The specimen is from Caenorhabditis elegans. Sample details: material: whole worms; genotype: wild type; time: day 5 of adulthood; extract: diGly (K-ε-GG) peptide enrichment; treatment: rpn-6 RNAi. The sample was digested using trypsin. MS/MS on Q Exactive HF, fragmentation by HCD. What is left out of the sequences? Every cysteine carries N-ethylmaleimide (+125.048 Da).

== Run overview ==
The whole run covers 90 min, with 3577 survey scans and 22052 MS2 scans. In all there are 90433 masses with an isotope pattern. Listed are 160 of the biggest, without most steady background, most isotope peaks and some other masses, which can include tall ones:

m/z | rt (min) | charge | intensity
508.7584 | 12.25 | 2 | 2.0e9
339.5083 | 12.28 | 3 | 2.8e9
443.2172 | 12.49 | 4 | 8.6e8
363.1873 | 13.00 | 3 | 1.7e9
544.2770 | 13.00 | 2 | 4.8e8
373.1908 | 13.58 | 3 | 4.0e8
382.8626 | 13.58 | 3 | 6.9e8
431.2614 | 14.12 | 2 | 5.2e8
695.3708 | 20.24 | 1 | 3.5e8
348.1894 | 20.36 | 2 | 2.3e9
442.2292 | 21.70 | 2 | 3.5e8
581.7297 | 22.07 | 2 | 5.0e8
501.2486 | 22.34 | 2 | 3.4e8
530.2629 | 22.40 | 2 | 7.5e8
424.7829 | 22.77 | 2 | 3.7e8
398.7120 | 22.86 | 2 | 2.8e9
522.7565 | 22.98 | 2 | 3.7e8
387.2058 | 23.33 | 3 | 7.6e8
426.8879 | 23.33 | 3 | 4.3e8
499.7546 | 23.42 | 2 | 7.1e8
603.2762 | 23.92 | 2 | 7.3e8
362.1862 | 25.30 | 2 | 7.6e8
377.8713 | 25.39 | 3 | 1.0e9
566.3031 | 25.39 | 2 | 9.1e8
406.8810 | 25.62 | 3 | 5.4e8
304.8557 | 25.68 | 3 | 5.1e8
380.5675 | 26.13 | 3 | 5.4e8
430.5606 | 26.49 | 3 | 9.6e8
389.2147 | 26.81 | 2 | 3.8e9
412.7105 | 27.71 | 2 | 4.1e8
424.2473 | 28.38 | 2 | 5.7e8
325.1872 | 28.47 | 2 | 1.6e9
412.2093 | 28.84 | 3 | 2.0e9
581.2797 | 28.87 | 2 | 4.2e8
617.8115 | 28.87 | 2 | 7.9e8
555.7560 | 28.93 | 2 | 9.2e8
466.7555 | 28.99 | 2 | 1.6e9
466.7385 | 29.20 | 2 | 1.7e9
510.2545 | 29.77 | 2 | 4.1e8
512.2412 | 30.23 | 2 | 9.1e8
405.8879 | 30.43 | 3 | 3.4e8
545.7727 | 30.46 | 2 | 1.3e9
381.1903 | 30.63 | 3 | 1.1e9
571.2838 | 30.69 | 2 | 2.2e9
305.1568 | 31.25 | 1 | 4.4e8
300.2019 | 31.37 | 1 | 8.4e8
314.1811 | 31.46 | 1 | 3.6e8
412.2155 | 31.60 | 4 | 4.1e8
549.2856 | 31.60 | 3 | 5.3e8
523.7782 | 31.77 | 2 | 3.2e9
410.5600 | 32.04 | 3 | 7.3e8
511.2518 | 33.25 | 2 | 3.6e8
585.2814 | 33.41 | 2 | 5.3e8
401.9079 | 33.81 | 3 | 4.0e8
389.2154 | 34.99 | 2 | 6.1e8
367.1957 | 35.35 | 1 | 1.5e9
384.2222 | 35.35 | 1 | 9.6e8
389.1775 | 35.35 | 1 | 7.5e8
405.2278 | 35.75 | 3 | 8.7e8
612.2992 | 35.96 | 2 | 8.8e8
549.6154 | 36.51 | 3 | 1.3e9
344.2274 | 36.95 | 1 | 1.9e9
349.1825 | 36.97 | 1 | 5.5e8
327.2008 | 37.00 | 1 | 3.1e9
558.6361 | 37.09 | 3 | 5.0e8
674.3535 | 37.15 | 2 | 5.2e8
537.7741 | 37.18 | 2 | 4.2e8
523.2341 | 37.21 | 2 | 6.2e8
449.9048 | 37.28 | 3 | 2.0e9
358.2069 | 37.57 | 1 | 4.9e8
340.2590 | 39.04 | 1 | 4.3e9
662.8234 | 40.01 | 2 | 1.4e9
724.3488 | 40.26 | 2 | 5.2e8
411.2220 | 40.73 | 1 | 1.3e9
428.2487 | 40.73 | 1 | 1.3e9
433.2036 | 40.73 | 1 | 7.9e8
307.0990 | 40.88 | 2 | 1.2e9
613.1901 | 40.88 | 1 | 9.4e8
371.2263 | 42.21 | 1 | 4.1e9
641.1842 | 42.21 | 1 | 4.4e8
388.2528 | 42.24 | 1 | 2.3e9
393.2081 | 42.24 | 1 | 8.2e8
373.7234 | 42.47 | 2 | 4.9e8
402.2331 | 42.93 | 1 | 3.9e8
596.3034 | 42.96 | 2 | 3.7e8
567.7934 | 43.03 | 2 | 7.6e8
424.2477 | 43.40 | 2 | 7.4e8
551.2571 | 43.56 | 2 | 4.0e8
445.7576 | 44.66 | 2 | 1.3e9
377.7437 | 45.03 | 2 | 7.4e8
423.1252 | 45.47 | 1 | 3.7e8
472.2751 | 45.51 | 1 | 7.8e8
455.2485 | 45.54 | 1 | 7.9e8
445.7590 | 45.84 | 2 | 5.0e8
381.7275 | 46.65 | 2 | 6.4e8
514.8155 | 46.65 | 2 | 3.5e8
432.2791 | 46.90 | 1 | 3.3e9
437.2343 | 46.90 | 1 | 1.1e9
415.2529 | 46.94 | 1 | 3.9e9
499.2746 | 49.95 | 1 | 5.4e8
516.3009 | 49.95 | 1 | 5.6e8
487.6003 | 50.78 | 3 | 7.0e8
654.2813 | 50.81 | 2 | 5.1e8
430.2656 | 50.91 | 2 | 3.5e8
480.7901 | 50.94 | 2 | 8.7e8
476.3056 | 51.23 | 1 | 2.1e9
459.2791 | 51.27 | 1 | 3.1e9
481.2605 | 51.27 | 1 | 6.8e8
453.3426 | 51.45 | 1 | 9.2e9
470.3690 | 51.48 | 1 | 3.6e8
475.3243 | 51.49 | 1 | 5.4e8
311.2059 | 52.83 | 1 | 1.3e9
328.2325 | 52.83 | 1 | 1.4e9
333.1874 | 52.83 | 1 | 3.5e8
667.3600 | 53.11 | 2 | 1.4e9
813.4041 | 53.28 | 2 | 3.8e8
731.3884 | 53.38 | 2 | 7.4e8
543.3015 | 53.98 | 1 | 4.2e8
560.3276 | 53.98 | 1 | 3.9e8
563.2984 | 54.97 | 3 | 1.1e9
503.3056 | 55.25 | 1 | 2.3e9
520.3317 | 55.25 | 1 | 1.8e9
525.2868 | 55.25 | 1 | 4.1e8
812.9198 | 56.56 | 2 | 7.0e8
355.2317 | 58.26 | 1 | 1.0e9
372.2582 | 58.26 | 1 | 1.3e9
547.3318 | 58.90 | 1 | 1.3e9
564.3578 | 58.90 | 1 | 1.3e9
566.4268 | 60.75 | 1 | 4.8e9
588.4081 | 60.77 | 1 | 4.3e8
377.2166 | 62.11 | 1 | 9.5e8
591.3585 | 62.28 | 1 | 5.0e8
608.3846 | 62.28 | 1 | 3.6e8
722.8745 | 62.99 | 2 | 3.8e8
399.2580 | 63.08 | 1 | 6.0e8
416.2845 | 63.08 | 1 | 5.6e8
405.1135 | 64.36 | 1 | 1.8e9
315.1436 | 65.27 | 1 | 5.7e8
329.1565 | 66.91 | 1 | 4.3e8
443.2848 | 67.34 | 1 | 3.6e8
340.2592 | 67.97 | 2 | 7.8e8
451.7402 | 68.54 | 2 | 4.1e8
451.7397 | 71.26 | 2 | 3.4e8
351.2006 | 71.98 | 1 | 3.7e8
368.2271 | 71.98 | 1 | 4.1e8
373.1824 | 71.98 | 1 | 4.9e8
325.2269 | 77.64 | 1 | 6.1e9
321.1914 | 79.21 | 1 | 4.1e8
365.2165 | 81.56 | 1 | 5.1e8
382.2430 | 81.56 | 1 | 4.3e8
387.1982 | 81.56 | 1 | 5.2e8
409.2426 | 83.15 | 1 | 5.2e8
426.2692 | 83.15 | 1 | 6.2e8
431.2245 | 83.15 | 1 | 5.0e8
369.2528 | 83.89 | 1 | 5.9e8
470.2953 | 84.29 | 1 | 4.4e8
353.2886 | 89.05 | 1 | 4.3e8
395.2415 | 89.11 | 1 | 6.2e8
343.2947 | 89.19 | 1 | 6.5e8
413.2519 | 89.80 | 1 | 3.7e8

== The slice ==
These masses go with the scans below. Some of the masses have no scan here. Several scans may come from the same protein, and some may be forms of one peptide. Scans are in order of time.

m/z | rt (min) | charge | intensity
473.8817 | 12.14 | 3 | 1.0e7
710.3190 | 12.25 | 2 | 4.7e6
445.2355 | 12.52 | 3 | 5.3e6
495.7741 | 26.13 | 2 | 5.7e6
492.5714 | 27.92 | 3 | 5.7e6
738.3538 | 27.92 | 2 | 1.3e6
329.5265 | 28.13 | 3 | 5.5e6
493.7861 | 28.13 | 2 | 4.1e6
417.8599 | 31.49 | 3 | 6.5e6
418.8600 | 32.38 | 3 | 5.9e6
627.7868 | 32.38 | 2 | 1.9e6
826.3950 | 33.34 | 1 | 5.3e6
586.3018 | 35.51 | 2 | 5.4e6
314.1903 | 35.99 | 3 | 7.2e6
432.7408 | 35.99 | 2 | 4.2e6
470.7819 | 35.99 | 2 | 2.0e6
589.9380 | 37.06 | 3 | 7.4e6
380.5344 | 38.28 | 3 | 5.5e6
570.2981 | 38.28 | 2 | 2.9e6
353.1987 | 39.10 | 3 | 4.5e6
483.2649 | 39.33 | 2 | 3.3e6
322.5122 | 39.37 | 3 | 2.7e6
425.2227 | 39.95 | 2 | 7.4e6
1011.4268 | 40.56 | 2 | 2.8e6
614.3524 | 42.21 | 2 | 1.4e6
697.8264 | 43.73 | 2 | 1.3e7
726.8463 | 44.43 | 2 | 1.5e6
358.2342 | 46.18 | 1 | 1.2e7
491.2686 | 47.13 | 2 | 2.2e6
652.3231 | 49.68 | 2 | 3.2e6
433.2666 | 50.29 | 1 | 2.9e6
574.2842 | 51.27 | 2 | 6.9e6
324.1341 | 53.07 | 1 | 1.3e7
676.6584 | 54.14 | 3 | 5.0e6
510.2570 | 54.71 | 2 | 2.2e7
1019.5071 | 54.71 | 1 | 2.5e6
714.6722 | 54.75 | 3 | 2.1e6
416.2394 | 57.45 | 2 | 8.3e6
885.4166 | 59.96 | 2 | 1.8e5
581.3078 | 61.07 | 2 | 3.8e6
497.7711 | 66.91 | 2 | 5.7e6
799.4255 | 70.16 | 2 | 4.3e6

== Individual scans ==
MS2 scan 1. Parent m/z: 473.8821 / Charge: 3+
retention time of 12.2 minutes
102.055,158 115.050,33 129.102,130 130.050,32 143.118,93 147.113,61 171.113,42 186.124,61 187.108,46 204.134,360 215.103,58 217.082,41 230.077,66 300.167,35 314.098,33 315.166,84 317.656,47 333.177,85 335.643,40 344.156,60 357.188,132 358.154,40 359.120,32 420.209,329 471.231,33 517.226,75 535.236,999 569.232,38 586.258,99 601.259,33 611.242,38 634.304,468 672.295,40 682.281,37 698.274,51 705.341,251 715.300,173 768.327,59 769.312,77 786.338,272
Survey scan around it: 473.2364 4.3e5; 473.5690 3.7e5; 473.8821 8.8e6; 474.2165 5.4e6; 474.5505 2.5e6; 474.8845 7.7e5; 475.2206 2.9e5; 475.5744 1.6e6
Fragment ions:
y1 147.113
y2 204.134
y3 333.177
y4 420.209
y5 535.236
y6 634.304
y6^2+ 317.656
y7 705.341
b2 357.188
b3 471.231
b4 586.258
b5 715.300
b5^2+ 358.154
b6 786.338
y1-H2O 129.102
y2-H2O 186.124
y2-NH3 187.108
y3-H2O 315.166
y5-H2O 517.226
b4-NH3 569.232
b5-NH3 698.274
b6-H2O 768.327
b6-NH3 769.312
int(AV-CO) 143.118
int(AV) 171.113
int(VD) 215.103
int(SE) 217.082
int(ND) 230.077
int(NDE) 359.120
int(K[GG]NDE) 601.259
imm(E) 102.055
Ranking:
- NK[GG]NDEAVDSEGK (99%)
Source protein: Equilibrative nucleoside transporter 1 (ent-1, G5EDJ3)

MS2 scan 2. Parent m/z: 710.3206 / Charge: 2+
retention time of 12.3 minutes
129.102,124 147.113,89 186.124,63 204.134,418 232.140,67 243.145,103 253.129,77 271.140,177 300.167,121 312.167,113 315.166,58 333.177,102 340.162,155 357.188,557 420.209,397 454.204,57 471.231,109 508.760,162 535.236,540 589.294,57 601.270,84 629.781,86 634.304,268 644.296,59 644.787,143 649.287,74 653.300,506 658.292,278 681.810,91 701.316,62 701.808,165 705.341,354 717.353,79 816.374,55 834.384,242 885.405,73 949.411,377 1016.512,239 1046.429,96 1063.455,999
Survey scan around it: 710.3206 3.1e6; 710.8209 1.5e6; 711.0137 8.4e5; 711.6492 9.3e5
The same neutral mass as scan 1, at another charge and at about the same time. Recurring here: that scan's b3, y1, y2, y3, y4, y5, y6 and y7.
Fragment ions:
y1 147.113
y2 204.134
y3 333.177
y4 420.209
y5 535.236
y6 634.304
y7 705.341
y8 834.384
y9 949.411
y10 1063.455
y11^2+ 653.300
b2 357.188
b3 471.231
b7 885.405
y1-H2O 129.102
y2-H2O 186.124
y3-H2O 315.166
y8-H2O 816.374
y10-NH3 1046.429
y11-H2O^2+ 644.296
y11-NH3^2+ 644.787
b2-NH3 340.162
b3-NH3 454.204
prec-H2O^2+ 701.316
prec-NH3^2+ 701.808
Ranking:
- NK[GG]NDEAVDSEGK (99%)
Source protein: Equilibrative nucleoside transporter 1 (ent-1, G5EDJ3)

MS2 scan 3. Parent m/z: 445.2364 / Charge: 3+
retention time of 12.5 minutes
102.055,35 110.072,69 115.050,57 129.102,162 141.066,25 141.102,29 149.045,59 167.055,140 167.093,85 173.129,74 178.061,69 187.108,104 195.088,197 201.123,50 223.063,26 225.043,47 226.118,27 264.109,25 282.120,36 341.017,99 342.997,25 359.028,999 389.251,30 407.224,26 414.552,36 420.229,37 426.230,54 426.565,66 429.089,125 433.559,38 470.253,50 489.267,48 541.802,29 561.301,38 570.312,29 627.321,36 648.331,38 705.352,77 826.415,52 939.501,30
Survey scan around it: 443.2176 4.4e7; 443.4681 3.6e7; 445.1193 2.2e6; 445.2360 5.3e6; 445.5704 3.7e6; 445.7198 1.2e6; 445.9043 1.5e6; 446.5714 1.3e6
Fragment ions:
y2 389.251
y6 826.415
y7 939.501
y7^2+ 470.253
y9^2+ 570.312
y10^3+ 426.230
b2 195.088
b3 282.120
y1-H2O 129.102
b3-H2O 264.109
a2 167.093
imm(E) 102.055
imm(H) 110.072
y10^3+ M+1 426.565
Ranking:
- GHSIIGENHK[GG]K (95%)
Source protein: Na(+)/H(+) exchange regulatory cofactor-like protein nrfl-1 (nrfl-1, G5EDM4)

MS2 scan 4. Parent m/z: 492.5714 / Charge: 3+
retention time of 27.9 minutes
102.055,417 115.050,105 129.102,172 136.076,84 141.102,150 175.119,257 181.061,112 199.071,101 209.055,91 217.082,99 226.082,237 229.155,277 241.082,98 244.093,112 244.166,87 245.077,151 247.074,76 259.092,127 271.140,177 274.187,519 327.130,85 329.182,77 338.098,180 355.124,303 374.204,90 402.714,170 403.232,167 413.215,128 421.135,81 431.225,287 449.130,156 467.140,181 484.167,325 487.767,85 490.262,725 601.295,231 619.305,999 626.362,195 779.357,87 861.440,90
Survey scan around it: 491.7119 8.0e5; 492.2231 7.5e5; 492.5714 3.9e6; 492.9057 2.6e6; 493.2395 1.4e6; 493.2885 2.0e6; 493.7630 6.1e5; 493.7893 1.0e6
Fragment ions:
y1 175.119
y2 274.187
y3 403.232
y4 490.262
y5 619.305
y6 861.440
y6^2+ 431.225
y7^2+ 487.767
b2 244.093
y5-H2O 601.295
b2-H2O 226.082
b3-H2O 355.124
b4-H2O 484.167
a1 102.055
int(ES-H2O) 199.071
int(ES) 217.082
int(EE-H2O) 241.082
int(EE) 259.092
Ranking:
- ENEELK[GG]ESEVR (99%)
Source protein: Vitellogenin-2 (vit-2, P05690) (or a close relative)

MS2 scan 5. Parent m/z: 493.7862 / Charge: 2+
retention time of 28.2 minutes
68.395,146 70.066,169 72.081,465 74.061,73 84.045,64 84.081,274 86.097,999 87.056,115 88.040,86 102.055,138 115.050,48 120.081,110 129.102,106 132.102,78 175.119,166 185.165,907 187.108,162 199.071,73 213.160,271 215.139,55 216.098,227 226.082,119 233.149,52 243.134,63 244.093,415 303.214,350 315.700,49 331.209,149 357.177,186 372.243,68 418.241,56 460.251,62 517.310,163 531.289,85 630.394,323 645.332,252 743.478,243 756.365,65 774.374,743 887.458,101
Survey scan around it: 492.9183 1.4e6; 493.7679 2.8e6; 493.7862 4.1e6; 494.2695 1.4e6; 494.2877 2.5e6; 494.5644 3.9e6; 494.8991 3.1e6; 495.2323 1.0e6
Fragment ions:
y1 175.119
y2 303.214
y3 418.241
y4 517.310
y5 630.394
y5^2+ 315.700
y6 743.478
y6^2+ 372.243
b2 244.093
b3 357.177
b2-H2O 226.082
a1 87.056
a2 216.098
int(IV-CO) 185.165
int(IV) 213.160
int(EI-CO) 215.139
int(EI) 243.134
imm(V) 72.081
imm(E-H2O) 84.045
imm(K-NH3) 84.081
imm(L/I) 86.097
imm(D) 88.040
imm(E) 102.055
Ranking:
- NEIIVDKR (99%)
Source protein: Vitellogenin-2 (vit-2, P05690) (or a close relative)

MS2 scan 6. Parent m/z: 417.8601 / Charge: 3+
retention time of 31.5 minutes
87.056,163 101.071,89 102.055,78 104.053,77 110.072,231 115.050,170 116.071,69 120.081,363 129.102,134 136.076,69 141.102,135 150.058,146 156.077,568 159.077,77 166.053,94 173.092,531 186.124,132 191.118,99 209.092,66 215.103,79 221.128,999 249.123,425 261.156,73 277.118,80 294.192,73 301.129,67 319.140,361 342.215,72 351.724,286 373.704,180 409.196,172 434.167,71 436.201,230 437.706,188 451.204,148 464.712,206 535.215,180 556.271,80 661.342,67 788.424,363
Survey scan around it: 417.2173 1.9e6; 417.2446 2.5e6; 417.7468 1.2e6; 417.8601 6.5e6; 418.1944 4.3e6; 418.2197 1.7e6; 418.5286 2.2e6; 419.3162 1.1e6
Fragment ions:
y1 156.077
y2 319.140
y3 434.167
y4 535.215
y6^2+ 437.706
b2 249.123
y2-H2O 301.129
a2 221.128
int(FE) 277.118
int(PK[GG]TD) 556.271
imm(E) 102.055
imm(H) 110.072
imm(F) 120.081
imm(Y) 136.076
Ranking:
- TFEPK[GG]TDYH (99%)
Source protein: Vitellogenin-2 (vit-2, P05690)

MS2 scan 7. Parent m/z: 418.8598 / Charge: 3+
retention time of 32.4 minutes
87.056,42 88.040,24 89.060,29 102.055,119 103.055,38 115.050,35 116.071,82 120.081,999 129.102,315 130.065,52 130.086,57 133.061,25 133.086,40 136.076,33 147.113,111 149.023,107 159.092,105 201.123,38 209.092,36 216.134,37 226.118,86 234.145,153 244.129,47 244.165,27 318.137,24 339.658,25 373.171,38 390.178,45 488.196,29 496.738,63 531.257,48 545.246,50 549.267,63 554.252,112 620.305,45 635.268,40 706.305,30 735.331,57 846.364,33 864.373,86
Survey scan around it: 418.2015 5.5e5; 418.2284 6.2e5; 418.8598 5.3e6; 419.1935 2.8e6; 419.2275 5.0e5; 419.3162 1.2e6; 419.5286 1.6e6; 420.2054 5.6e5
Fragment ions:
y1 147.113
y2 234.145
y4 549.267
y5 620.305
y6 735.331
y7 864.373
y8^2+ 496.738
y9^2+ 554.252
b5 635.268
b5^2+ 318.137
b6 706.305
y1-H2O 129.102
y1-NH3 130.086
y2-H2O 216.134
y4-H2O 531.257
y7-H2O 846.364
y9-H2O^2+ 545.246
int(DK) 244.129
int(DKE) 373.171
int(DKED) 488.196
imm(D) 88.040
imm(E) 102.055
imm(F) 120.081
imm(W) 159.092
Ranking:
- FDKEDAEWSK (99%)
Source protein: Vitellogenin-2 (vit-2, P05690) (or a close relative)

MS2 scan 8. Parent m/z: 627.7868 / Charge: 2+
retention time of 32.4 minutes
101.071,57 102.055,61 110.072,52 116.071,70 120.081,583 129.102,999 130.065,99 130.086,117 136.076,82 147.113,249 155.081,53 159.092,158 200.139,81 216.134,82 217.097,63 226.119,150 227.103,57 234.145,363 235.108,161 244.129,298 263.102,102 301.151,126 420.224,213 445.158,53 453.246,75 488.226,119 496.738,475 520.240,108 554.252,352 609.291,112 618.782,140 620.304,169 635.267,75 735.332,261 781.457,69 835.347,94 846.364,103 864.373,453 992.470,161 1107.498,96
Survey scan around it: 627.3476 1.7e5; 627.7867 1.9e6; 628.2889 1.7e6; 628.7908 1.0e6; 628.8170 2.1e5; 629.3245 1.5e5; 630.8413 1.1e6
Same neutral mass as scan 7, at another charge and at about the same time. The peaks in common include scan 7's b5, y1, y2, y5, y6, y7, y8^2+ and y9^2+.
Fragment ions:
y1 147.113
y2 234.145
y3 420.224
y5 620.304
y6 735.332
y7 864.373
y8 992.470
y8^2+ 496.738
y9 1107.498
y9^2+ 554.252
b2 263.102
b4 520.240
b5 635.267
b7 835.347
y1-H2O 129.102
y1-NH3 130.086
y2-H2O 216.134
y7-H2O 846.364
y8-NH3^2+ 488.226
a2 235.108
prec-H2O^2+ 618.782
int(DK) 244.129
int(EDAE) 445.158
imm(E) 102.055
imm(F) 120.081
imm(W) 159.092
Ranking:
- FDKEDAEWSK (99%)
Source protein: Vitellogenin-2 (vit-2, P05690) (or a close relative)

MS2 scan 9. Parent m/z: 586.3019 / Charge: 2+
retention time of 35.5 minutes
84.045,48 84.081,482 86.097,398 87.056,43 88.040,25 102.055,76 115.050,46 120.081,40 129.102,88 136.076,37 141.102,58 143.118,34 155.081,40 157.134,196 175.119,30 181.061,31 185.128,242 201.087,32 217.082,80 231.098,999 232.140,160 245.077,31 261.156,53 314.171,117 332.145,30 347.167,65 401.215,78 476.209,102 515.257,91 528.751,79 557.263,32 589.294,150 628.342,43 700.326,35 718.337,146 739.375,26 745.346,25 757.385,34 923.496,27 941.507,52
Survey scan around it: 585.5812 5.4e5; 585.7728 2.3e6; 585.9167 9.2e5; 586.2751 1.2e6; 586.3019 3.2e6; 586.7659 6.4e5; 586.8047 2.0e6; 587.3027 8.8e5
Fragment ions:
y2 231.098
y3 332.145
y6 745.346
b2 185.128
b3 314.171
b8 941.507
b8-H2O 923.496
a2 157.134
int(AE) 201.087
int(K[GG]GT) 401.215
int(NK[GG]GT) 515.257
imm(E-H2O) 84.045
imm(L/I) 86.097
imm(N) 87.056
imm(D) 88.040
imm(E) 102.055
Ranking:
- LAELNK[GG]GTPD (99%)
Source protein: Na(+)/H(+) exchange regulatory cofactor-like protein nrfl-1 (nrfl-1, G5EDM4)

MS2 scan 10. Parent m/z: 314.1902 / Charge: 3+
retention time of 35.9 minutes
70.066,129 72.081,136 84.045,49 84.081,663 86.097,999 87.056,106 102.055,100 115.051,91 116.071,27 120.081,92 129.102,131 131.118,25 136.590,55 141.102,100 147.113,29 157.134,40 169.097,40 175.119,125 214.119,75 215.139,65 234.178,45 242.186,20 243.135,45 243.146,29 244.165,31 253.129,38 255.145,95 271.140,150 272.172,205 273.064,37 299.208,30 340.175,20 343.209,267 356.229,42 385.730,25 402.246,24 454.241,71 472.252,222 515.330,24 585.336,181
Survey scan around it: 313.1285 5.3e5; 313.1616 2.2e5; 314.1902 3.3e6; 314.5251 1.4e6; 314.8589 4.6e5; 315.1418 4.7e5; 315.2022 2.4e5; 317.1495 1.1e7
Fragment ions:
y1 175.119
y2 272.172
y2^2+ 136.590
y3 343.209
y4 472.252
y5 585.336
b2 356.229
y2-NH3 255.145
y4-H2O 454.241
int(AP-CO) 141.102
int(AP) 169.097
int(LE-CO) 215.139
int(LE) 243.135
imm(P) 70.066
imm(E-H2O) 84.045
imm(L/I) 86.097
imm(E) 102.055
Ranking:
- LK[GG]LEAPR (99%)
Source protein: Vitellogenin-2 (vit-2, P05690)

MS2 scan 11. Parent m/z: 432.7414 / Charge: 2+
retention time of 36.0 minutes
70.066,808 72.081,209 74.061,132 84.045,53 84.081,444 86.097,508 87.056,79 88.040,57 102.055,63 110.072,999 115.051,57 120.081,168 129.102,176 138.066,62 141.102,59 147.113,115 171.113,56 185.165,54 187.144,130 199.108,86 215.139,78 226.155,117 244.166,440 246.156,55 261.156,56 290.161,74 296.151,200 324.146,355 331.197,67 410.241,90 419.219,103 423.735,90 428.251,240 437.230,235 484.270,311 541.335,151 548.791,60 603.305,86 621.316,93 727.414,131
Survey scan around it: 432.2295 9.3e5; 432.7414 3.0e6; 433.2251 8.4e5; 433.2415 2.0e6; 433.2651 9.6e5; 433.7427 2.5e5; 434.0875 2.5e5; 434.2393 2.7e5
Fragment ions:
y1 147.113
y2 244.166
y3 331.197
y4 428.251
y5 541.335
y6 727.414
b2 324.146
b3 437.230
b5 621.316
y1-H2O 129.102
y2-H2O 226.155
y4-H2O 410.241
b3-H2O 419.219
b5-H2O 603.305
a2 296.151
prec-H2O^2+ 423.735
imm(P) 70.066
imm(K-NH3) 84.081
imm(L/I) 86.097
imm(H) 110.072
Ranking:
- HWIPSPK (99%)
Source protein: fumarate reductase (NADH) (CELE_F48E8.3, Q09567)

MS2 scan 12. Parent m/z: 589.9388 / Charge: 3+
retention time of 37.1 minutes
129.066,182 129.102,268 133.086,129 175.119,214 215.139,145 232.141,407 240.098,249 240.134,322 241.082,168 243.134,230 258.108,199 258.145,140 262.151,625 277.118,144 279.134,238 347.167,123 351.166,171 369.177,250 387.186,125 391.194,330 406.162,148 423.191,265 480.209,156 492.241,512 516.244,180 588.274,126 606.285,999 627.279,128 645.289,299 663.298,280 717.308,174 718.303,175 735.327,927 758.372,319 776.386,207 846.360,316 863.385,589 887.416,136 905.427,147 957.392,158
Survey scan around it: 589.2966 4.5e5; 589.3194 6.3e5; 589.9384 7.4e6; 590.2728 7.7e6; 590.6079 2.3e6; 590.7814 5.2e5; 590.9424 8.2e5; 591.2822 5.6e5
Fragment ions:
y1 175.119
y2 262.151
y3 391.194
y4 492.241
y5 606.285
y6 735.327
y7 863.385
b2 258.145
b3 387.186
b5 663.298
b6 776.386
b7 905.427
y5-H2O 588.274
y6-NH3 718.303
y7-NH3 846.360
y7-H2O^2+ 423.191
b2-H2O 240.134
b3-H2O 369.177
b4-H2O 516.244
b5-H2O 645.289
b6-H2O 758.372
b7-H2O 887.416
int(EL-CO) 215.139
int(EQ-H2O) 240.098
int(EL) 243.134
int(EQ) 258.108
int(EF) 277.118
int(EFE) 406.162
Ranking:
- EKEFELEQENTESR (99%)
Source protein: Vitellogenin-2 (vit-2, P05690) (or a close relative)

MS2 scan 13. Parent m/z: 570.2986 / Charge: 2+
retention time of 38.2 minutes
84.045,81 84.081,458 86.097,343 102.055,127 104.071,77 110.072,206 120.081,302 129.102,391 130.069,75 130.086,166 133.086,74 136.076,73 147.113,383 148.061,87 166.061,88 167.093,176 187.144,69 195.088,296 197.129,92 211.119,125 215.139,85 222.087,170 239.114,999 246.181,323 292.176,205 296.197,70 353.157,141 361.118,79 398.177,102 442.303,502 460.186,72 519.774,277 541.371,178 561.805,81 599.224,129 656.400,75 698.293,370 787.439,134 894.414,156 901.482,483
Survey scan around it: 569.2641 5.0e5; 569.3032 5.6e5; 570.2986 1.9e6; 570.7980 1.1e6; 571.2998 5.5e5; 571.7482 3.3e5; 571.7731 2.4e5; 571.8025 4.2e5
Fragment ions:
y1 147.113
y2 246.181
y4 442.303
y5 541.371
y6 656.400
y7 787.439
y8 901.482
y9^2+ 519.774
b2 239.114
b3 353.157
b5 599.224
b6 698.293
b7^2+ 398.177
b8 894.414
y1-H2O 129.102
y1-NH3 130.086
a2 211.119
int(VP) 197.129
int(VPV) 296.197
int(NMD) 361.118
int(NMDV) 460.186
imm(K-NH3) 84.081
imm(H) 110.072
Ranking:
- THNMDVPVVK (99%)
Source protein: Eukaryotic translation initiation factor 5A-2 (iff-2, Q20751) (or a close relative)

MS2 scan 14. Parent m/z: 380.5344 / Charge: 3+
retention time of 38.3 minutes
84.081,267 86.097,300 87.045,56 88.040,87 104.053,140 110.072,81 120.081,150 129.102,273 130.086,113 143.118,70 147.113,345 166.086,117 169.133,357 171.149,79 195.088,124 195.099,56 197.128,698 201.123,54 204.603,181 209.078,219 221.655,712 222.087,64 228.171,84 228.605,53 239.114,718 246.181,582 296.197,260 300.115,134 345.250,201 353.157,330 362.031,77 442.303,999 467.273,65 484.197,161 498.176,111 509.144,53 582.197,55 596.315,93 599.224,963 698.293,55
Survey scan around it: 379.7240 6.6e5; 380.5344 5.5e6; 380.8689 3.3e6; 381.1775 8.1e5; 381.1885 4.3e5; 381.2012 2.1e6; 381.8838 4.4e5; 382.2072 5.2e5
Same neutral mass as scan 13, in a different charge state and at about the same time. The peaks in common include scan 13's b2, b3, b5, b6, y1, y2 and y4.
Fragment ions:
y1 147.113
y2 246.181
y3 345.250
y4 442.303
y4^2+ 221.655
b2 239.114
b3 353.157
b4 484.197
b5 599.224
b5^2+ 300.115
b6 698.293
y1-H2O 129.102
y1-NH3 130.086
y2-H2O 228.171
b5-NH3 582.197
int(VP-CO) 169.133
int(VP) 197.128
int(VPV) 296.197
int(HNMD) 498.176
imm(K-NH3) 84.081
imm(D) 88.040
imm(M) 104.053
imm(H) 110.072
Ranking:
- THNMDVPVVK (99%)
Source protein: Eukaryotic translation initiation factor 5A-2 (iff-2, Q20751) (or a close relative)

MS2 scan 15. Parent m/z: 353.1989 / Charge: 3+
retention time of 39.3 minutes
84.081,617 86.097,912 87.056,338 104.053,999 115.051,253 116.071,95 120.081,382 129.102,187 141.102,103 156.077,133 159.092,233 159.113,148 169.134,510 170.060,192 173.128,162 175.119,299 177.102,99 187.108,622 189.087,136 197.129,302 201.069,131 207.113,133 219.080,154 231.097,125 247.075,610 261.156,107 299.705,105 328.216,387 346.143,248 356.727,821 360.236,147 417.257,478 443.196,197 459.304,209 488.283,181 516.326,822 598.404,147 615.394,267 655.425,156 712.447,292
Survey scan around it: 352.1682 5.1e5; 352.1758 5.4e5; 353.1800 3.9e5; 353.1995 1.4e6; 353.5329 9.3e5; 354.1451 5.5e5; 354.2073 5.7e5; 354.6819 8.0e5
Fragment ions:
y1 175.119
y2 417.257
y3 516.326
y4 615.394
y5 712.447
y5^2+ 356.727
b2 247.075
b3 346.143
b4 443.196
a2 219.080
int(VP-CO) 169.134
int(VP) 197.129
imm(M) 104.053
Ranking:
- MDVPVVK[GG]R (99%)
Source protein: Eukaryotic translation initiation factor 5A-2 (iff-2, Q20751) (or a close relative)

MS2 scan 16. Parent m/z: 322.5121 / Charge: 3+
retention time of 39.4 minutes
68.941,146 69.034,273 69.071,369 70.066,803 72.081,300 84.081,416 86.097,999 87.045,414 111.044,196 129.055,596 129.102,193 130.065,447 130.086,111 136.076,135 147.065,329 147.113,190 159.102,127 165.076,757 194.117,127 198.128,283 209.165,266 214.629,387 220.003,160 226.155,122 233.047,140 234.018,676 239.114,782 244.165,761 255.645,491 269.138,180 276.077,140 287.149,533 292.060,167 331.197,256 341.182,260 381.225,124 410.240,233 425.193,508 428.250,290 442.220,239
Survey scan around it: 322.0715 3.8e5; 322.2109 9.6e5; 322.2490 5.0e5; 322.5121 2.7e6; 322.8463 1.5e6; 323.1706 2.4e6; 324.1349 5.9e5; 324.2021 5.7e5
Against scan 11, the neutral mass is about 101.05 Da heavier. The peaks in common include scan 11's y1, y2, y3 and y4. Moved by the same mass: scan 11's b2 to 425.193 (b3 here).
Fragment ions:
y1 147.113
y2 244.165
y3 331.197
y4 428.250
y4^2+ 214.629
b2 239.114
b3 425.193
y1-H2O 129.102
y1-NH3 130.086
y2-H2O 226.155
y4-H2O 410.240
imm(P) 70.066
imm(K-NH3) 84.081
imm(L/I) 86.097
Ranking:
- THWIPSPK (99%)
Source protein: fumarate reductase (NADH) (CELE_F48E8.3, Q09567)

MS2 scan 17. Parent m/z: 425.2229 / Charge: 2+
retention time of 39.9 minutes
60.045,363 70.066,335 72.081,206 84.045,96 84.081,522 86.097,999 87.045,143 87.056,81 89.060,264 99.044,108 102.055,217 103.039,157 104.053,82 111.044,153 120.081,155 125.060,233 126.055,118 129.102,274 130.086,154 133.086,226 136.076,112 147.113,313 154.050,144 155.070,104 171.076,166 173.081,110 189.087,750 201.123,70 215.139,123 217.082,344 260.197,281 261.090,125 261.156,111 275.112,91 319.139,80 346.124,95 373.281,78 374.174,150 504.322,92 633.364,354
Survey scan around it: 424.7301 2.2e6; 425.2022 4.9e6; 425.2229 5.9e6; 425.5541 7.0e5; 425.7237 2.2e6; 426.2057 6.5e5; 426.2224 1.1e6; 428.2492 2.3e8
Fragment ions:
y1 147.113
y2 260.197
y3 373.281
y4 504.322
y5 633.364
b2 217.082
b3 346.124
y1-H2O 129.102
y1-NH3 130.086
a1 60.045
a2 189.087
int(EM) 261.090
int(EMI) 374.174
imm(E-H2O) 84.045
imm(K-NH3) 84.081
imm(L/I) 86.097
imm(E) 102.055
imm(M) 104.053
Ranking:
- SEEMIIK (98%)
Source protein: Vitellogenin-2 (vit-2, P05690) (or a close relative)

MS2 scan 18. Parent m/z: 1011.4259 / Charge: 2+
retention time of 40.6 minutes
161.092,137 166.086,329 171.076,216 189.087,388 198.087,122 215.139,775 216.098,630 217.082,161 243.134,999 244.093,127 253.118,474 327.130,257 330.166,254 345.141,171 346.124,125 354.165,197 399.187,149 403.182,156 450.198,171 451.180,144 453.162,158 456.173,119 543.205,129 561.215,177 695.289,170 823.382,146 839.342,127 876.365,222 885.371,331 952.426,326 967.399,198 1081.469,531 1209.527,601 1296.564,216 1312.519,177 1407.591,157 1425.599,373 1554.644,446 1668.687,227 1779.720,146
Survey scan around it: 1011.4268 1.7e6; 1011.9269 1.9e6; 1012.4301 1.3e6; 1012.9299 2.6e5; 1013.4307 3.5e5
Fragment ions:
y1 166.086
y2 253.118
y3 354.165
y15 1779.720
b2 243.134
b3 330.166
b6 695.289
b7 823.382
b8 952.426
b9 1081.469
b10 1209.527
b11 1296.564
b12 1425.599
b13 1554.644
b14 1668.687
b15^2+ 885.371
y4-H2O 450.198
y4-NH3 451.180
b4-H2O 399.187
b12-H2O 1407.591
b15-H2O^2+ 876.365
a2 215.139
int(TS-CO) 161.092
int(TS-H2O) 171.076
int(TS) 189.087
int(QS-H2O) 198.087
int(QS) 216.098
int(ES) 217.082
int(EN) 244.093
int(EQS-H2O) 327.130
int(EQS) 345.141
int(SEE) 346.124
int(SSYD) 453.162
Ranking:
- IESSYDKEEQSEENTSF (99%)
Source protein: Vitellogenin-2 (vit-2, P05690) (or a close relative)

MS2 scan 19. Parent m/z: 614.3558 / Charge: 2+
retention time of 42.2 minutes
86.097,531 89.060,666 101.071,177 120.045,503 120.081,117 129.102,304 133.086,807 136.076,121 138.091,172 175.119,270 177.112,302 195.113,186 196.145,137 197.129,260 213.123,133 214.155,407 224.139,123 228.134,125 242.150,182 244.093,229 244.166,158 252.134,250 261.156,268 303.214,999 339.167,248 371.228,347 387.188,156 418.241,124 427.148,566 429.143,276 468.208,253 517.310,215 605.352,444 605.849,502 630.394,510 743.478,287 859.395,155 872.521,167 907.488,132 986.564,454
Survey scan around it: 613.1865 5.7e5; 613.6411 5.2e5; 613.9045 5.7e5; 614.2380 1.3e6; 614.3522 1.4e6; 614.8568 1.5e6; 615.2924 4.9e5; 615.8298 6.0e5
Relative to scan 5, the neutral mass is about 241.14 Da heavier. Recurring here: scan 5's y1, y2, y3, y4, y5 and y6.
Fragment ions:
y1 175.119
y2 303.214
y3 418.241
y4 517.310
y5 630.394
y6 743.478
y7 872.521
y8 986.564
b2 242.150
b2-H2O 224.139
b3-NH3 339.167
b4-NH3 468.208
b8-H2O 907.488
a1 101.071
a2 214.155
prec-H2O^2+ 605.352
prec-NH3^2+ 605.849
int(LN) 228.134
int(NE) 244.093
imm(L/I) 86.097
Ranking:
- QLNEIIVDKR (99%)
Source protein: Vitellogenin-2 (vit-2, P05690) (or a close relative)

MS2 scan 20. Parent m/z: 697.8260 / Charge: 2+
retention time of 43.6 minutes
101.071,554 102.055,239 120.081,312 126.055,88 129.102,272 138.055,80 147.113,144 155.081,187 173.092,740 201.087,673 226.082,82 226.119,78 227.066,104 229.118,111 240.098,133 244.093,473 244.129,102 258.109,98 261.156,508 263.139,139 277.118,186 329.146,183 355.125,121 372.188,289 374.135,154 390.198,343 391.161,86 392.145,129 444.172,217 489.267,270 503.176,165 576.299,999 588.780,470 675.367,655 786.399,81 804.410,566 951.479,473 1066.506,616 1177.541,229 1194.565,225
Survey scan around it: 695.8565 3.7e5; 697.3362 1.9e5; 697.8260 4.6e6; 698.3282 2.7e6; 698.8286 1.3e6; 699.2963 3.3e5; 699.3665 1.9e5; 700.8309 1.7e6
Fragment ions:
y1 147.113
y2 261.156
y3 390.198
y4 489.267
y5 576.299
y6 675.367
y7 804.410
y8 951.479
y9 1066.506
y10 1194.565
b2 201.087
b3 329.146
b4 444.172
y1-H2O 129.102
y2-NH3 244.129
y3-H2O 372.188
y7-H2O 786.399
y10-NH3 1177.541
y10-H2O^2+ 588.780
a2 173.092
int(EV) 229.118
int(EQ-H2O) 240.098
int(QD) 244.093
int(EQ) 258.109
int(FE) 277.118
int(DFE-H2O) 374.135
int(QDF) 391.161
int(DFE) 392.145
imm(Q) 101.071
imm(E) 102.055
imm(F) 120.081
Ranking:
- AEQDFEVSVENK (99%)
Source protein: Vitellogenin-2 (vit-2, P05690) (or a close relative)

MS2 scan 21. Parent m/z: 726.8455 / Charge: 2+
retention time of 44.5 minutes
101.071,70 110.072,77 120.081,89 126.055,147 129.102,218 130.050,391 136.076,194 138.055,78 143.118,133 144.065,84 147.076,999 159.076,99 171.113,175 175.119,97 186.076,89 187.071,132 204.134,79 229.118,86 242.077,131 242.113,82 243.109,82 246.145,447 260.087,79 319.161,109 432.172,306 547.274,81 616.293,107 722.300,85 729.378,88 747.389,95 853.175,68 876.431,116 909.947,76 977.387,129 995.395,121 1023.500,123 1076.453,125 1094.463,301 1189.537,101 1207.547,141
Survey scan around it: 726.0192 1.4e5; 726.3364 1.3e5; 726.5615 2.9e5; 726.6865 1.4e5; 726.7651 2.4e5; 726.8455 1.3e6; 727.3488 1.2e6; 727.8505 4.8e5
Fragment ions:
y1 147.076
y2 246.145
b2 187.071
b6 722.300
b9 995.395
b10 1094.463
b11 1207.547
y1-NH3 130.050
y2-NH3 229.118
b9-H2O 977.387
b10-H2O 1076.453
b11-H2O 1189.537
a2 159.076
imm(Q) 101.071
imm(Y) 136.076
Ranking:
- DAYEKDEGSVLVQ (99%)
Source protein: Eukaryotic translation initiation factor 5A-2 (iff-2, Q20751)

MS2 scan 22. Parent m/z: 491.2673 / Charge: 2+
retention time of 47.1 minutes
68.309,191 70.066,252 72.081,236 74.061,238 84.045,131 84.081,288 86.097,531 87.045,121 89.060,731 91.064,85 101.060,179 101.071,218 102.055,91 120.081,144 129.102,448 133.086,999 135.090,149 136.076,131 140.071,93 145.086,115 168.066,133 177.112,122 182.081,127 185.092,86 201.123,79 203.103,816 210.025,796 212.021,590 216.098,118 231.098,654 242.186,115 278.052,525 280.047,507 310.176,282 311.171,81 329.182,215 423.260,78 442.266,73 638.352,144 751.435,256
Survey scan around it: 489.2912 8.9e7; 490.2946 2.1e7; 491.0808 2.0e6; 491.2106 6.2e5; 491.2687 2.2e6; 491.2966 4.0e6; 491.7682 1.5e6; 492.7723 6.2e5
Fragment ions:
y1 182.081
y2 310.176
y3 423.260
y5 638.352
y6 751.435
b2 231.098
a1 74.061
a2 203.103
int(LSQ-H2O) 311.171
int(LSQ) 329.182
int(LSQI) 442.266
imm(E-H2O) 84.045
imm(K-NH3) 84.081
imm(L/I) 86.097
imm(Q) 101.071
imm(E) 102.055
imm(Y) 136.076
Ranking:
- TELSQIKY (99%)
Source protein: Vitellogenin-2 (vit-2, P05690) (or a close relative)

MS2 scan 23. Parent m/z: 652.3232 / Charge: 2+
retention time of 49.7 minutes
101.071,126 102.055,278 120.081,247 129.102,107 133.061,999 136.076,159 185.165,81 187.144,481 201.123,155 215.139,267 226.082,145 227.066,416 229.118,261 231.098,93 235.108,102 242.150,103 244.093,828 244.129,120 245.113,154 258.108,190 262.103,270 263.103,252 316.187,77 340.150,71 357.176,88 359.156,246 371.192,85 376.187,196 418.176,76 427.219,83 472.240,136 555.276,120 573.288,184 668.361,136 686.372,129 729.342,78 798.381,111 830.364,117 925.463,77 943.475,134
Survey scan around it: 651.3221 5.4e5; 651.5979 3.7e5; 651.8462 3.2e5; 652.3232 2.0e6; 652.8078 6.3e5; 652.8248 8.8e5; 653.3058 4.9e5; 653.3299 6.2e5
Fragment ions:
y1 133.061
y2 262.103
b2 215.139
b3 316.187
b5 573.288
b6 686.372
b8 943.475
y2-H2O 244.093
b4-H2O 427.219
b5-H2O 555.276
b6-H2O 668.361
b8-H2O 925.463
a2 187.144
int(EV-CO) 201.123
int(EV) 229.118
int(TE) 231.098
int(QI) 242.150
int(EQ) 258.108
int(QEV) 357.176
int(TEQ) 359.156
int(EQI) 371.192
int(ITEQ) 472.240
imm(Q) 101.071
imm(E) 102.055
Ranking:
- TITEQIQEVEN (99%)
Source protein: Vitellogenin-2 (vit-2, P05690) (or a close relative)

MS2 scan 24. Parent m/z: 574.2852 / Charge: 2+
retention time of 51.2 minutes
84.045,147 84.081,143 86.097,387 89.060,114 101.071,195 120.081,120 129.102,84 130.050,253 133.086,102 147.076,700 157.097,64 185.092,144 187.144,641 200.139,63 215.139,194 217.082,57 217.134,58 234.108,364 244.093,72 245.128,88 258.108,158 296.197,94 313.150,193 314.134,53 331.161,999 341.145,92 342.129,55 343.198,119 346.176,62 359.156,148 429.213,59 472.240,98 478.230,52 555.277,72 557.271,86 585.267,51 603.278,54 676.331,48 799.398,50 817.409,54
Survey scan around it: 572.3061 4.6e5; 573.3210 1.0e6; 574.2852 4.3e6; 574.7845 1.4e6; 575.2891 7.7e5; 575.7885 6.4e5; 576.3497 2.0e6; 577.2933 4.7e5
Fragment ions:
y1 147.076
y2 234.108
y3 331.161
y4 478.230
y6 676.331
b2 215.139
b3 343.198
b4 472.240
b7 817.409
y1-NH3 130.050
y2-NH3 217.082
y3-H2O 313.150
y3-NH3 314.134
y5-H2O 557.271
b5-H2O 555.277
b7-H2O 799.398
a2 187.144
int(PS-CO) 157.097
int(PS) 185.092
int(PF-CO) 217.134
int(PF) 245.128
int(QE) 258.108
int(QET-H2O) 341.145
int(TPF) 346.176
int(QET) 359.156
int(PFPS) 429.213
imm(E-H2O) 84.045
imm(L/I) 86.097
imm(Q) 101.071
imm(F) 120.081
Ranking:
- TIQETPFPSQ (99%)
Source protein: Vitellogenin-2 (vit-2, P05690)

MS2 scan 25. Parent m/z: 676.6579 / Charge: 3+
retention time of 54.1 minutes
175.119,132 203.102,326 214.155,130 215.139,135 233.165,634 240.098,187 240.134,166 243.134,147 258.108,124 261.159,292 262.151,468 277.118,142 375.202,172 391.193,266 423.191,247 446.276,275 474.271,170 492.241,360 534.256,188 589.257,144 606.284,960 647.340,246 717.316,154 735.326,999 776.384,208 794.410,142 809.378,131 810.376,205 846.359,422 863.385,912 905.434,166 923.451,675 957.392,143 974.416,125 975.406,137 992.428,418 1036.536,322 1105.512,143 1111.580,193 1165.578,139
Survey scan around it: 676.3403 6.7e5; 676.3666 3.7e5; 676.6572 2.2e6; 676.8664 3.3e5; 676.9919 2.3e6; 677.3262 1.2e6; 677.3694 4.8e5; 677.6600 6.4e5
Against scan 12, the neutral mass is about 260.16 Da heavier. The peaks in common include that scan's y1, y2, y3, y4, y5, y6 and y7. Moved by the same mass: that scan's b3 to 647.340 (b5 here), b5 to 923.451 (b7 here), b6 to 1036.536 (b8 here), b7 to 1165.578 (b9 here).
Fragment ions:
y1 175.119
y2 262.151
y3 391.193
y4 492.241
y5 606.284
y6 735.326
y7 863.385
y8 992.428
y9 1105.512
b2 261.159
b5 647.340
b6 794.410
b7 923.451
b8 1036.536
b9 1165.578
y5-NH3 589.257
y6-H2O 717.316
y7-NH3 846.359
y7-H2O^2+ 423.191
y8-H2O 974.416
y8-NH3 975.406
b7-H2O 905.434
b13-H2O^2+ 810.376
a2 233.165
int(EL-CO) 215.139
int(EQ-H2O) 240.098
int(EL) 243.134
int(EQ) 258.108
int(FE) 277.118
int(FEKE) 534.256
Ranking:
- IFEKEFELEQENTESR (99%)
Source protein: Vitellogenin-2 (vit-2, P05690) (or a close relative)

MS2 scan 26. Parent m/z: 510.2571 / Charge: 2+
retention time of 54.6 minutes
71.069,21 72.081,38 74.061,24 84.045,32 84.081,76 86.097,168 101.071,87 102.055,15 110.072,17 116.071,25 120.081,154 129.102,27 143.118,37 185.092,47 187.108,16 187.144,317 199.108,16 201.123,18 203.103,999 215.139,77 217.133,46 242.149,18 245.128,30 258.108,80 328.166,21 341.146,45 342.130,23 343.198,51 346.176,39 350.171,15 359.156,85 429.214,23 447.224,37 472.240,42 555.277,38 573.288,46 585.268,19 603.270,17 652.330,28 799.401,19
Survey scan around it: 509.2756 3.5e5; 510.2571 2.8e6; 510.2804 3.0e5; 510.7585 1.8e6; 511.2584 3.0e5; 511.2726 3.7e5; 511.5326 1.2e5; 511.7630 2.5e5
Relative to scan 24, this peptide measures about 128.06 Da lighter. Recurring here: scan 24's b2, b3 and b4. Shifted by that mass: scan 24's y3 to 203.103 (y2 here), y4 to 350.171 (y3 here).
Fragment ions:
y2 203.103
y3 350.171
y4 447.224
b2 215.139
b3 343.198
b4 472.240
b5 573.288
y2-H2O 185.092
y4-H2O 429.214
b5-H2O 555.277
b6-H2O 652.330
b7-H2O 799.401
a1 74.061
a2 187.144
int(TP) 199.108
int(PF-CO) 217.133
int(IQ) 242.149
int(PF) 245.128
int(QE) 258.108
int(TPF-H2O) 328.166
int(QET-H2O) 341.146
int(TPF) 346.176
int(QET) 359.156
imm(E-H2O) 84.045
imm(L/I) 86.097
imm(Q) 101.071
imm(E) 102.055
imm(F) 120.081
Ranking:
- TIQETPFPS (99%)
Source protein: Vitellogenin-2 (vit-2, P05690)

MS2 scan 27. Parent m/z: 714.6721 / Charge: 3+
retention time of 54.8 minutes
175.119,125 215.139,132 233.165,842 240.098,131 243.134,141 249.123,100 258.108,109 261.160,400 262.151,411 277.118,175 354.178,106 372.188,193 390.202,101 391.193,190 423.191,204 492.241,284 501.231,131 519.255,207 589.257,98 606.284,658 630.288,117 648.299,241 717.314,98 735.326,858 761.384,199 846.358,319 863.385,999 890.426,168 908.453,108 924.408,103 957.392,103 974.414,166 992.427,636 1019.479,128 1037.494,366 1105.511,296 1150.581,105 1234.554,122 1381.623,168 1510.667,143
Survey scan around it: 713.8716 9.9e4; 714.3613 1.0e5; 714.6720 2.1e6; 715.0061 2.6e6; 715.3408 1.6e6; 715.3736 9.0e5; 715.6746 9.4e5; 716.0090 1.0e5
Relative to scan 25, the neutral mass is about 114.04 Da heavier. Shared peaks include that scan's y2, y3, y4, y5, y6, y7, y8 and y9. Moved by the same mass: that scan's b5 to 761.384, b6 to 908.453, b7 to 1037.494, b8 to 1150.581.
Fragment ions:
y1 175.119
y2 262.151
y3 391.193
y4 492.241
y5 606.284
y6 735.326
y7 863.385
y8 992.427
y9 1105.511
y10 1234.554
y11 1381.623
y12 1510.667
b2 261.160
b3 390.202
b5 761.384
b6 908.453
b7 1037.494
b7^2+ 519.255
b8 1150.581
y5-NH3 589.257
y6-H2O 717.314
y7-NH3 846.358
y7-H2O^2+ 423.191
y8-H2O 974.414
b3-H2O 372.188
b7-H2O 1019.479
a2 233.165
int(EL-CO) 215.139
int(EQ-H2O) 240.098
int(EL) 243.134
int(FE-CO) 249.123
int(EQ) 258.108
int(FE) 277.118
int(EK[GG]E) 501.231
int(FEK[GG]E) 648.299
Ranking:
- IFEK[GG]EFELEQENTESR (99%)
Source protein: Vitellogenin-2 (vit-2, P05690) (or a close relative)

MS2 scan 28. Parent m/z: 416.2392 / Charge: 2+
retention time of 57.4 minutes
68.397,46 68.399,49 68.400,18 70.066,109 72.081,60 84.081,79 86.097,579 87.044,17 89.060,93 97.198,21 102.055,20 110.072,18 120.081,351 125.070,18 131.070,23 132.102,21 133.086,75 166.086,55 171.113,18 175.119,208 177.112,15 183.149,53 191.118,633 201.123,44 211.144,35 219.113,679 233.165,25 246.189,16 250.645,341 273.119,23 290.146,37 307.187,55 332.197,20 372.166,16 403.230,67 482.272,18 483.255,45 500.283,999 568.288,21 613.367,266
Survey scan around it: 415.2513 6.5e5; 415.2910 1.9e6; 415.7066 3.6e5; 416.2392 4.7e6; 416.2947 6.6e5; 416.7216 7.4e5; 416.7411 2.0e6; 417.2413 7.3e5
Fragment ions:
y1 175.119
y2 290.146
y3 403.230
y4 500.283
y4^2+ 250.645
y5 613.367
y5^2+ 307.187
b2 219.113
b3 332.197
y2-NH3 273.119
y4-H2O 482.272
y4-NH3 483.255
a2 191.118
int(LP-CO) 183.149
int(LP) 211.144
imm(P) 70.066
imm(L/I) 86.097
imm(F) 120.081
Ranking:
- AFLPIDR (98%)
Source protein: Vitellogenin-2 (vit-2, P05690)

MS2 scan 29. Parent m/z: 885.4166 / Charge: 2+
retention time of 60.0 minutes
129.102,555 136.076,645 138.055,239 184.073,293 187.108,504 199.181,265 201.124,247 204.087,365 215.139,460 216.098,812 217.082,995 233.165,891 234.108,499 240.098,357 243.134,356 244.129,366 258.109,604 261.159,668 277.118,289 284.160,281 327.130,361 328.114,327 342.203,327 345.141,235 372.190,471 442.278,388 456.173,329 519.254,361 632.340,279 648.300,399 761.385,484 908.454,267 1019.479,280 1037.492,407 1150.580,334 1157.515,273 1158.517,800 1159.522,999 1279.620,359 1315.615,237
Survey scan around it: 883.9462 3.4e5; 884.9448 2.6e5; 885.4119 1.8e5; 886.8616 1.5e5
Compared with scan 27, the neutral mass is about 372.18 Da lighter. The peaks in common include that scan's b2, b5, b6, b7, b7^2+ and b8. Shifted by that mass: scan 27's y5 to 234.108 (y2 here).
Fragment ions:
y2 234.108
b2 261.159
b4 632.340
b5 761.385
b6 908.454
b7 1037.492
b7^2+ 519.254
b8 1150.580
b9 1279.620
y2-H2O 216.098
y2-NH3 217.082
y3-H2O 345.141
b3-H2O 372.190
b7-H2O 1019.479
a2 233.165
int(EL-CO) 215.139
int(EQ-H2O) 240.098
int(EL) 243.134
int(EQ) 258.109
int(FE) 277.118
int(FEK[GG]E) 648.300
Ranking:
- IFEK[GG]EFELEQENT (99%)
Source protein: Vitellogenin-2 (vit-2, P05690) (or a close relative)

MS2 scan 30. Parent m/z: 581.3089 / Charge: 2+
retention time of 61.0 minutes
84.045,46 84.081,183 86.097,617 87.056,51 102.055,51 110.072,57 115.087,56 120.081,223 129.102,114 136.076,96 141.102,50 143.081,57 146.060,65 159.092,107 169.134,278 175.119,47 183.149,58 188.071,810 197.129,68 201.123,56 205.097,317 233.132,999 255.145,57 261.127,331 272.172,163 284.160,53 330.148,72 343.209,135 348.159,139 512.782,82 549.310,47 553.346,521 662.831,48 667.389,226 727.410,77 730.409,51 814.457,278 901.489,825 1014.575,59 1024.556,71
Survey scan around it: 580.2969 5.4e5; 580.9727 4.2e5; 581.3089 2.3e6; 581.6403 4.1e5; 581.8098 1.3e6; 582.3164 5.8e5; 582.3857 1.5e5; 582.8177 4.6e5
Fragment ions:
y1 175.119
y2 272.172
y3 343.209
y5 553.346
y6 667.389
y7 814.457
y8 901.489
y9 1014.575
b2 261.127
b3 348.159
y2-NH3 255.145
b2-CH4SO 197.129
b3-CH4SO 284.160
b3-H2O 330.148
a2 233.132
prec-CH4SO^2+ 549.310
int(IS) 201.123
imm(L/I) 86.097
imm(N) 87.056
imm(F) 120.081
Ranking:
- M[Oxidation]ISFNPIAPR (99%)
Source protein: Vitellogenin-2 (vit-2, P05690) (or a close relative)

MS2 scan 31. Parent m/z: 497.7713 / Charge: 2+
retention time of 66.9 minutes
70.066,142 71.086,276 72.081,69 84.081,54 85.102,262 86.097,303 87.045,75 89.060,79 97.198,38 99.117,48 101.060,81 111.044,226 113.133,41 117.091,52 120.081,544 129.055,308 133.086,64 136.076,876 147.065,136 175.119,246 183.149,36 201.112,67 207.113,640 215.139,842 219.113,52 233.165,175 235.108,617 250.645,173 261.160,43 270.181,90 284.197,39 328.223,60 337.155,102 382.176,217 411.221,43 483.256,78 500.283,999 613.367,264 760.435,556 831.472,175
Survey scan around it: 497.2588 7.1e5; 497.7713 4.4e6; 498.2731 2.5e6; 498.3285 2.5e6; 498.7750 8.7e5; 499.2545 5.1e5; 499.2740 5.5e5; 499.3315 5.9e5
Relative to scan 28, the neutral mass is about 163.06 Da heavier. The peaks in common include scan 28's y1, y4, y4^2+ and y5. Shifted by that mass: scan 28's b2 to 382.176 (b3 here).
Fragment ions:
y1 175.119
y4 500.283
y4^2+ 250.645
y5 613.367
y6 760.435
y7 831.472
b2 235.108
b3 382.176
y4-NH3 483.256
a2 207.113
int(AF) 219.113
int(FL-CO) 233.165
int(FL) 261.160
imm(P) 70.066
imm(L/I) 86.097
imm(F) 120.081
imm(Y) 136.076
Ranking:
- YAFLPIDR (99%)
Source protein: Vitellogenin-2 (vit-2, P05690)

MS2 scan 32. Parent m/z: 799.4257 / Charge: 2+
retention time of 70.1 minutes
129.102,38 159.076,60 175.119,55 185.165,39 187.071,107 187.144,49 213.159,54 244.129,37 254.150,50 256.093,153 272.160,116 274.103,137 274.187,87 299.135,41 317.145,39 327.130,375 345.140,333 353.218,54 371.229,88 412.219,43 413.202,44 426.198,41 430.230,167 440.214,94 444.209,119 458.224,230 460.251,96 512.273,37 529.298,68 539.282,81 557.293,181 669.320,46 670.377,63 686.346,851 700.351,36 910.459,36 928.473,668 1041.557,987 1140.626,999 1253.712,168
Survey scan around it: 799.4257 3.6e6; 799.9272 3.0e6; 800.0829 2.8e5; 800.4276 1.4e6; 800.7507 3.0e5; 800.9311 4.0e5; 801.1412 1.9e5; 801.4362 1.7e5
Fragment ions:
y1 175.119
y2 274.187
y4 460.251
y6 686.346
y8 928.473
y9 1041.557
y10 1140.626
y11 1253.712
b2 187.071
b3 274.103
b4 345.140
b5 458.224
b6 557.293
b7 670.377
y6-NH3 669.320
y8-H2O 910.459
y9-H2O^2+ 512.273
b3-H2O 256.093
b4-H2O 327.130
b5-H2O 440.214
b6-H2O 539.282
a2 159.076
a4 317.145
a5 430.230
a6 529.298
int(IV-CO) 185.165
int(IV) 213.159
int(SAI-H2O) 254.150
int(SAI) 272.160
int(SAIV) 371.229
Ranking:
- GESAIVIELPEGEVR (99%)
Source protein: Vitellogenin-2 (vit-2, P05690)

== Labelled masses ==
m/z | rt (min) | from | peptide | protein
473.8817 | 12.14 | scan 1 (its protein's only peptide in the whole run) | NK[GG]NDEAVDSEGK | ent-1 (rests on one peptide)
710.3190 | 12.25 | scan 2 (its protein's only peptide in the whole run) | NK[GG]NDEAVDSEGK | ent-1 (rests on one peptide)
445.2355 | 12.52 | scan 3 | GHSIIGENHK[GG]K | nrfl-1
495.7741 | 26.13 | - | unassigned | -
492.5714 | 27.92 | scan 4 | ENEELK[GG]ESEVR | vit-2 (or a close relative)
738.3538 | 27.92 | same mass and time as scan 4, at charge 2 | ENEELK[GG]ESEVR | vit-2 (or a close relative)
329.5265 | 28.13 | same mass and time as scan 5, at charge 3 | NEIIVDKR | vit-2 (or a close relative)
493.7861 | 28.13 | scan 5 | NEIIVDKR | vit-2 (or a close relative)
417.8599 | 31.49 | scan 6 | TFEPK[GG]TDYH | vit-2
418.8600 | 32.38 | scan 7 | FDKEDAEWSK | vit-2 (or a close relative)
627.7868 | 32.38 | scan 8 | FDKEDAEWSK | vit-2 (or a close relative)
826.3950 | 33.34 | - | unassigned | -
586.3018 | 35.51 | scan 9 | LAELNK[GG]GTPD | nrfl-1
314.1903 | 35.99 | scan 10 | LK[GG]LEAPR | vit-2
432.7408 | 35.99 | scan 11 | HWIPSPK | fumarate reductase (NADH) (Q09567)
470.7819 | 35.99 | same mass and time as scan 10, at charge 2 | LK[GG]LEAPR | vit-2
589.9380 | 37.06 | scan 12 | EKEFELEQENTESR | vit-2 (or a close relative)
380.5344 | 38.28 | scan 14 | THNMDVPVVK | iff-2 (or a close relative)
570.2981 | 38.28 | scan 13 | THNMDVPVVK | iff-2 (or a close relative)
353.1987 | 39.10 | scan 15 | MDVPVVK[GG]R | iff-2 (or a close relative)
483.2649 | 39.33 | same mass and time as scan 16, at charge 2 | THWIPSPK | fumarate reductase (NADH) (Q09567)
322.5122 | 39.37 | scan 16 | THWIPSPK | fumarate reductase (NADH) (Q09567)
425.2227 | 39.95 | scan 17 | SEEMIIK | vit-2 (or a close relative)
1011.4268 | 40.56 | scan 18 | IESSYDKEEQSEENTSF | vit-2 (or a close relative)
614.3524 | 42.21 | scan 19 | QLNEIIVDKR | vit-2 (or a close relative)
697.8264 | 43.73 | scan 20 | AEQDFEVSVENK | vit-2 (or a close relative)
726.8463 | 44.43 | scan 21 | DAYEKDEGSVLVQ | iff-2
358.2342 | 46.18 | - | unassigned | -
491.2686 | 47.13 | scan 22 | TELSQIKY | vit-2 (or a close relative)
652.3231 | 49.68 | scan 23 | TITEQIQEVEN | vit-2 (or a close relative)
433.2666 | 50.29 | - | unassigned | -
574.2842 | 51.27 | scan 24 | TIQETPFPSQ | vit-2
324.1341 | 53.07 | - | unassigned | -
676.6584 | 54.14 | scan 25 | IFEKEFELEQENTESR | vit-2 (or a close relative)
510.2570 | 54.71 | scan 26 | TIQETPFPS | vit-2
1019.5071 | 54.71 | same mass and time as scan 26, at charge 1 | TIQETPFPS | vit-2
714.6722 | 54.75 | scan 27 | IFEK[GG]EFELEQENTESR | vit-2 (or a close relative)
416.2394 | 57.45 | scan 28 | AFLPIDR | vit-2
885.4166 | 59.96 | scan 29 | IFEK[GG]EFELEQENT | vit-2 (or a close relative)
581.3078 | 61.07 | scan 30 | M[Oxidation]ISFNPIAPR | vit-2 (or a close relative)
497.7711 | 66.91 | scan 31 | YAFLPIDR | vit-2
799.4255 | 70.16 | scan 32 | GESAIVIELPEGEVR | vit-2

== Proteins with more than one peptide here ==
- Scans 3 and 9: 2 peptides of Na(+)/H(+) exchange regulatory cofactor-like protein nrfl-1 (nrfl-1, G5EDM4). These scans cover residues 64-74 and 143-152 of its 467 residues.
- Scans 4, 5, 6, 7, 8, 10, 12, 17, 18, 19, 20, 22, 23, 24, 25, 26, 27, 28, 29, 30, 31 and 32: 20 peptides of Vitellogenin-2 (vit-2, P05690). These scans cover residues 23-31, 125-134, 143-152, 158-174, 246-256, 338-348, 425-434, 526-535, 781-788, 1005-1016, 1034-1041, 1044-1059, 1082-1088, 1357-1363 and 1403-1417 of its 1613 residues. 13 of the peptides could also come from a close relative.
- Scans 11 and 16: 2 peptides of fumarate reductase (NADH) (CELE_F48E8.3, Q09567). These scans cover residues 126-133 of its 493 residues.
- Scans 13, 14, 15 and 21: 3 peptides of Eukaryotic translation initiation factor 5A-2 (iff-2, Q20751). These scans cover residues 80-90 and 130-142 of its 161 residues. 2 of the peptides could also come from a close relative.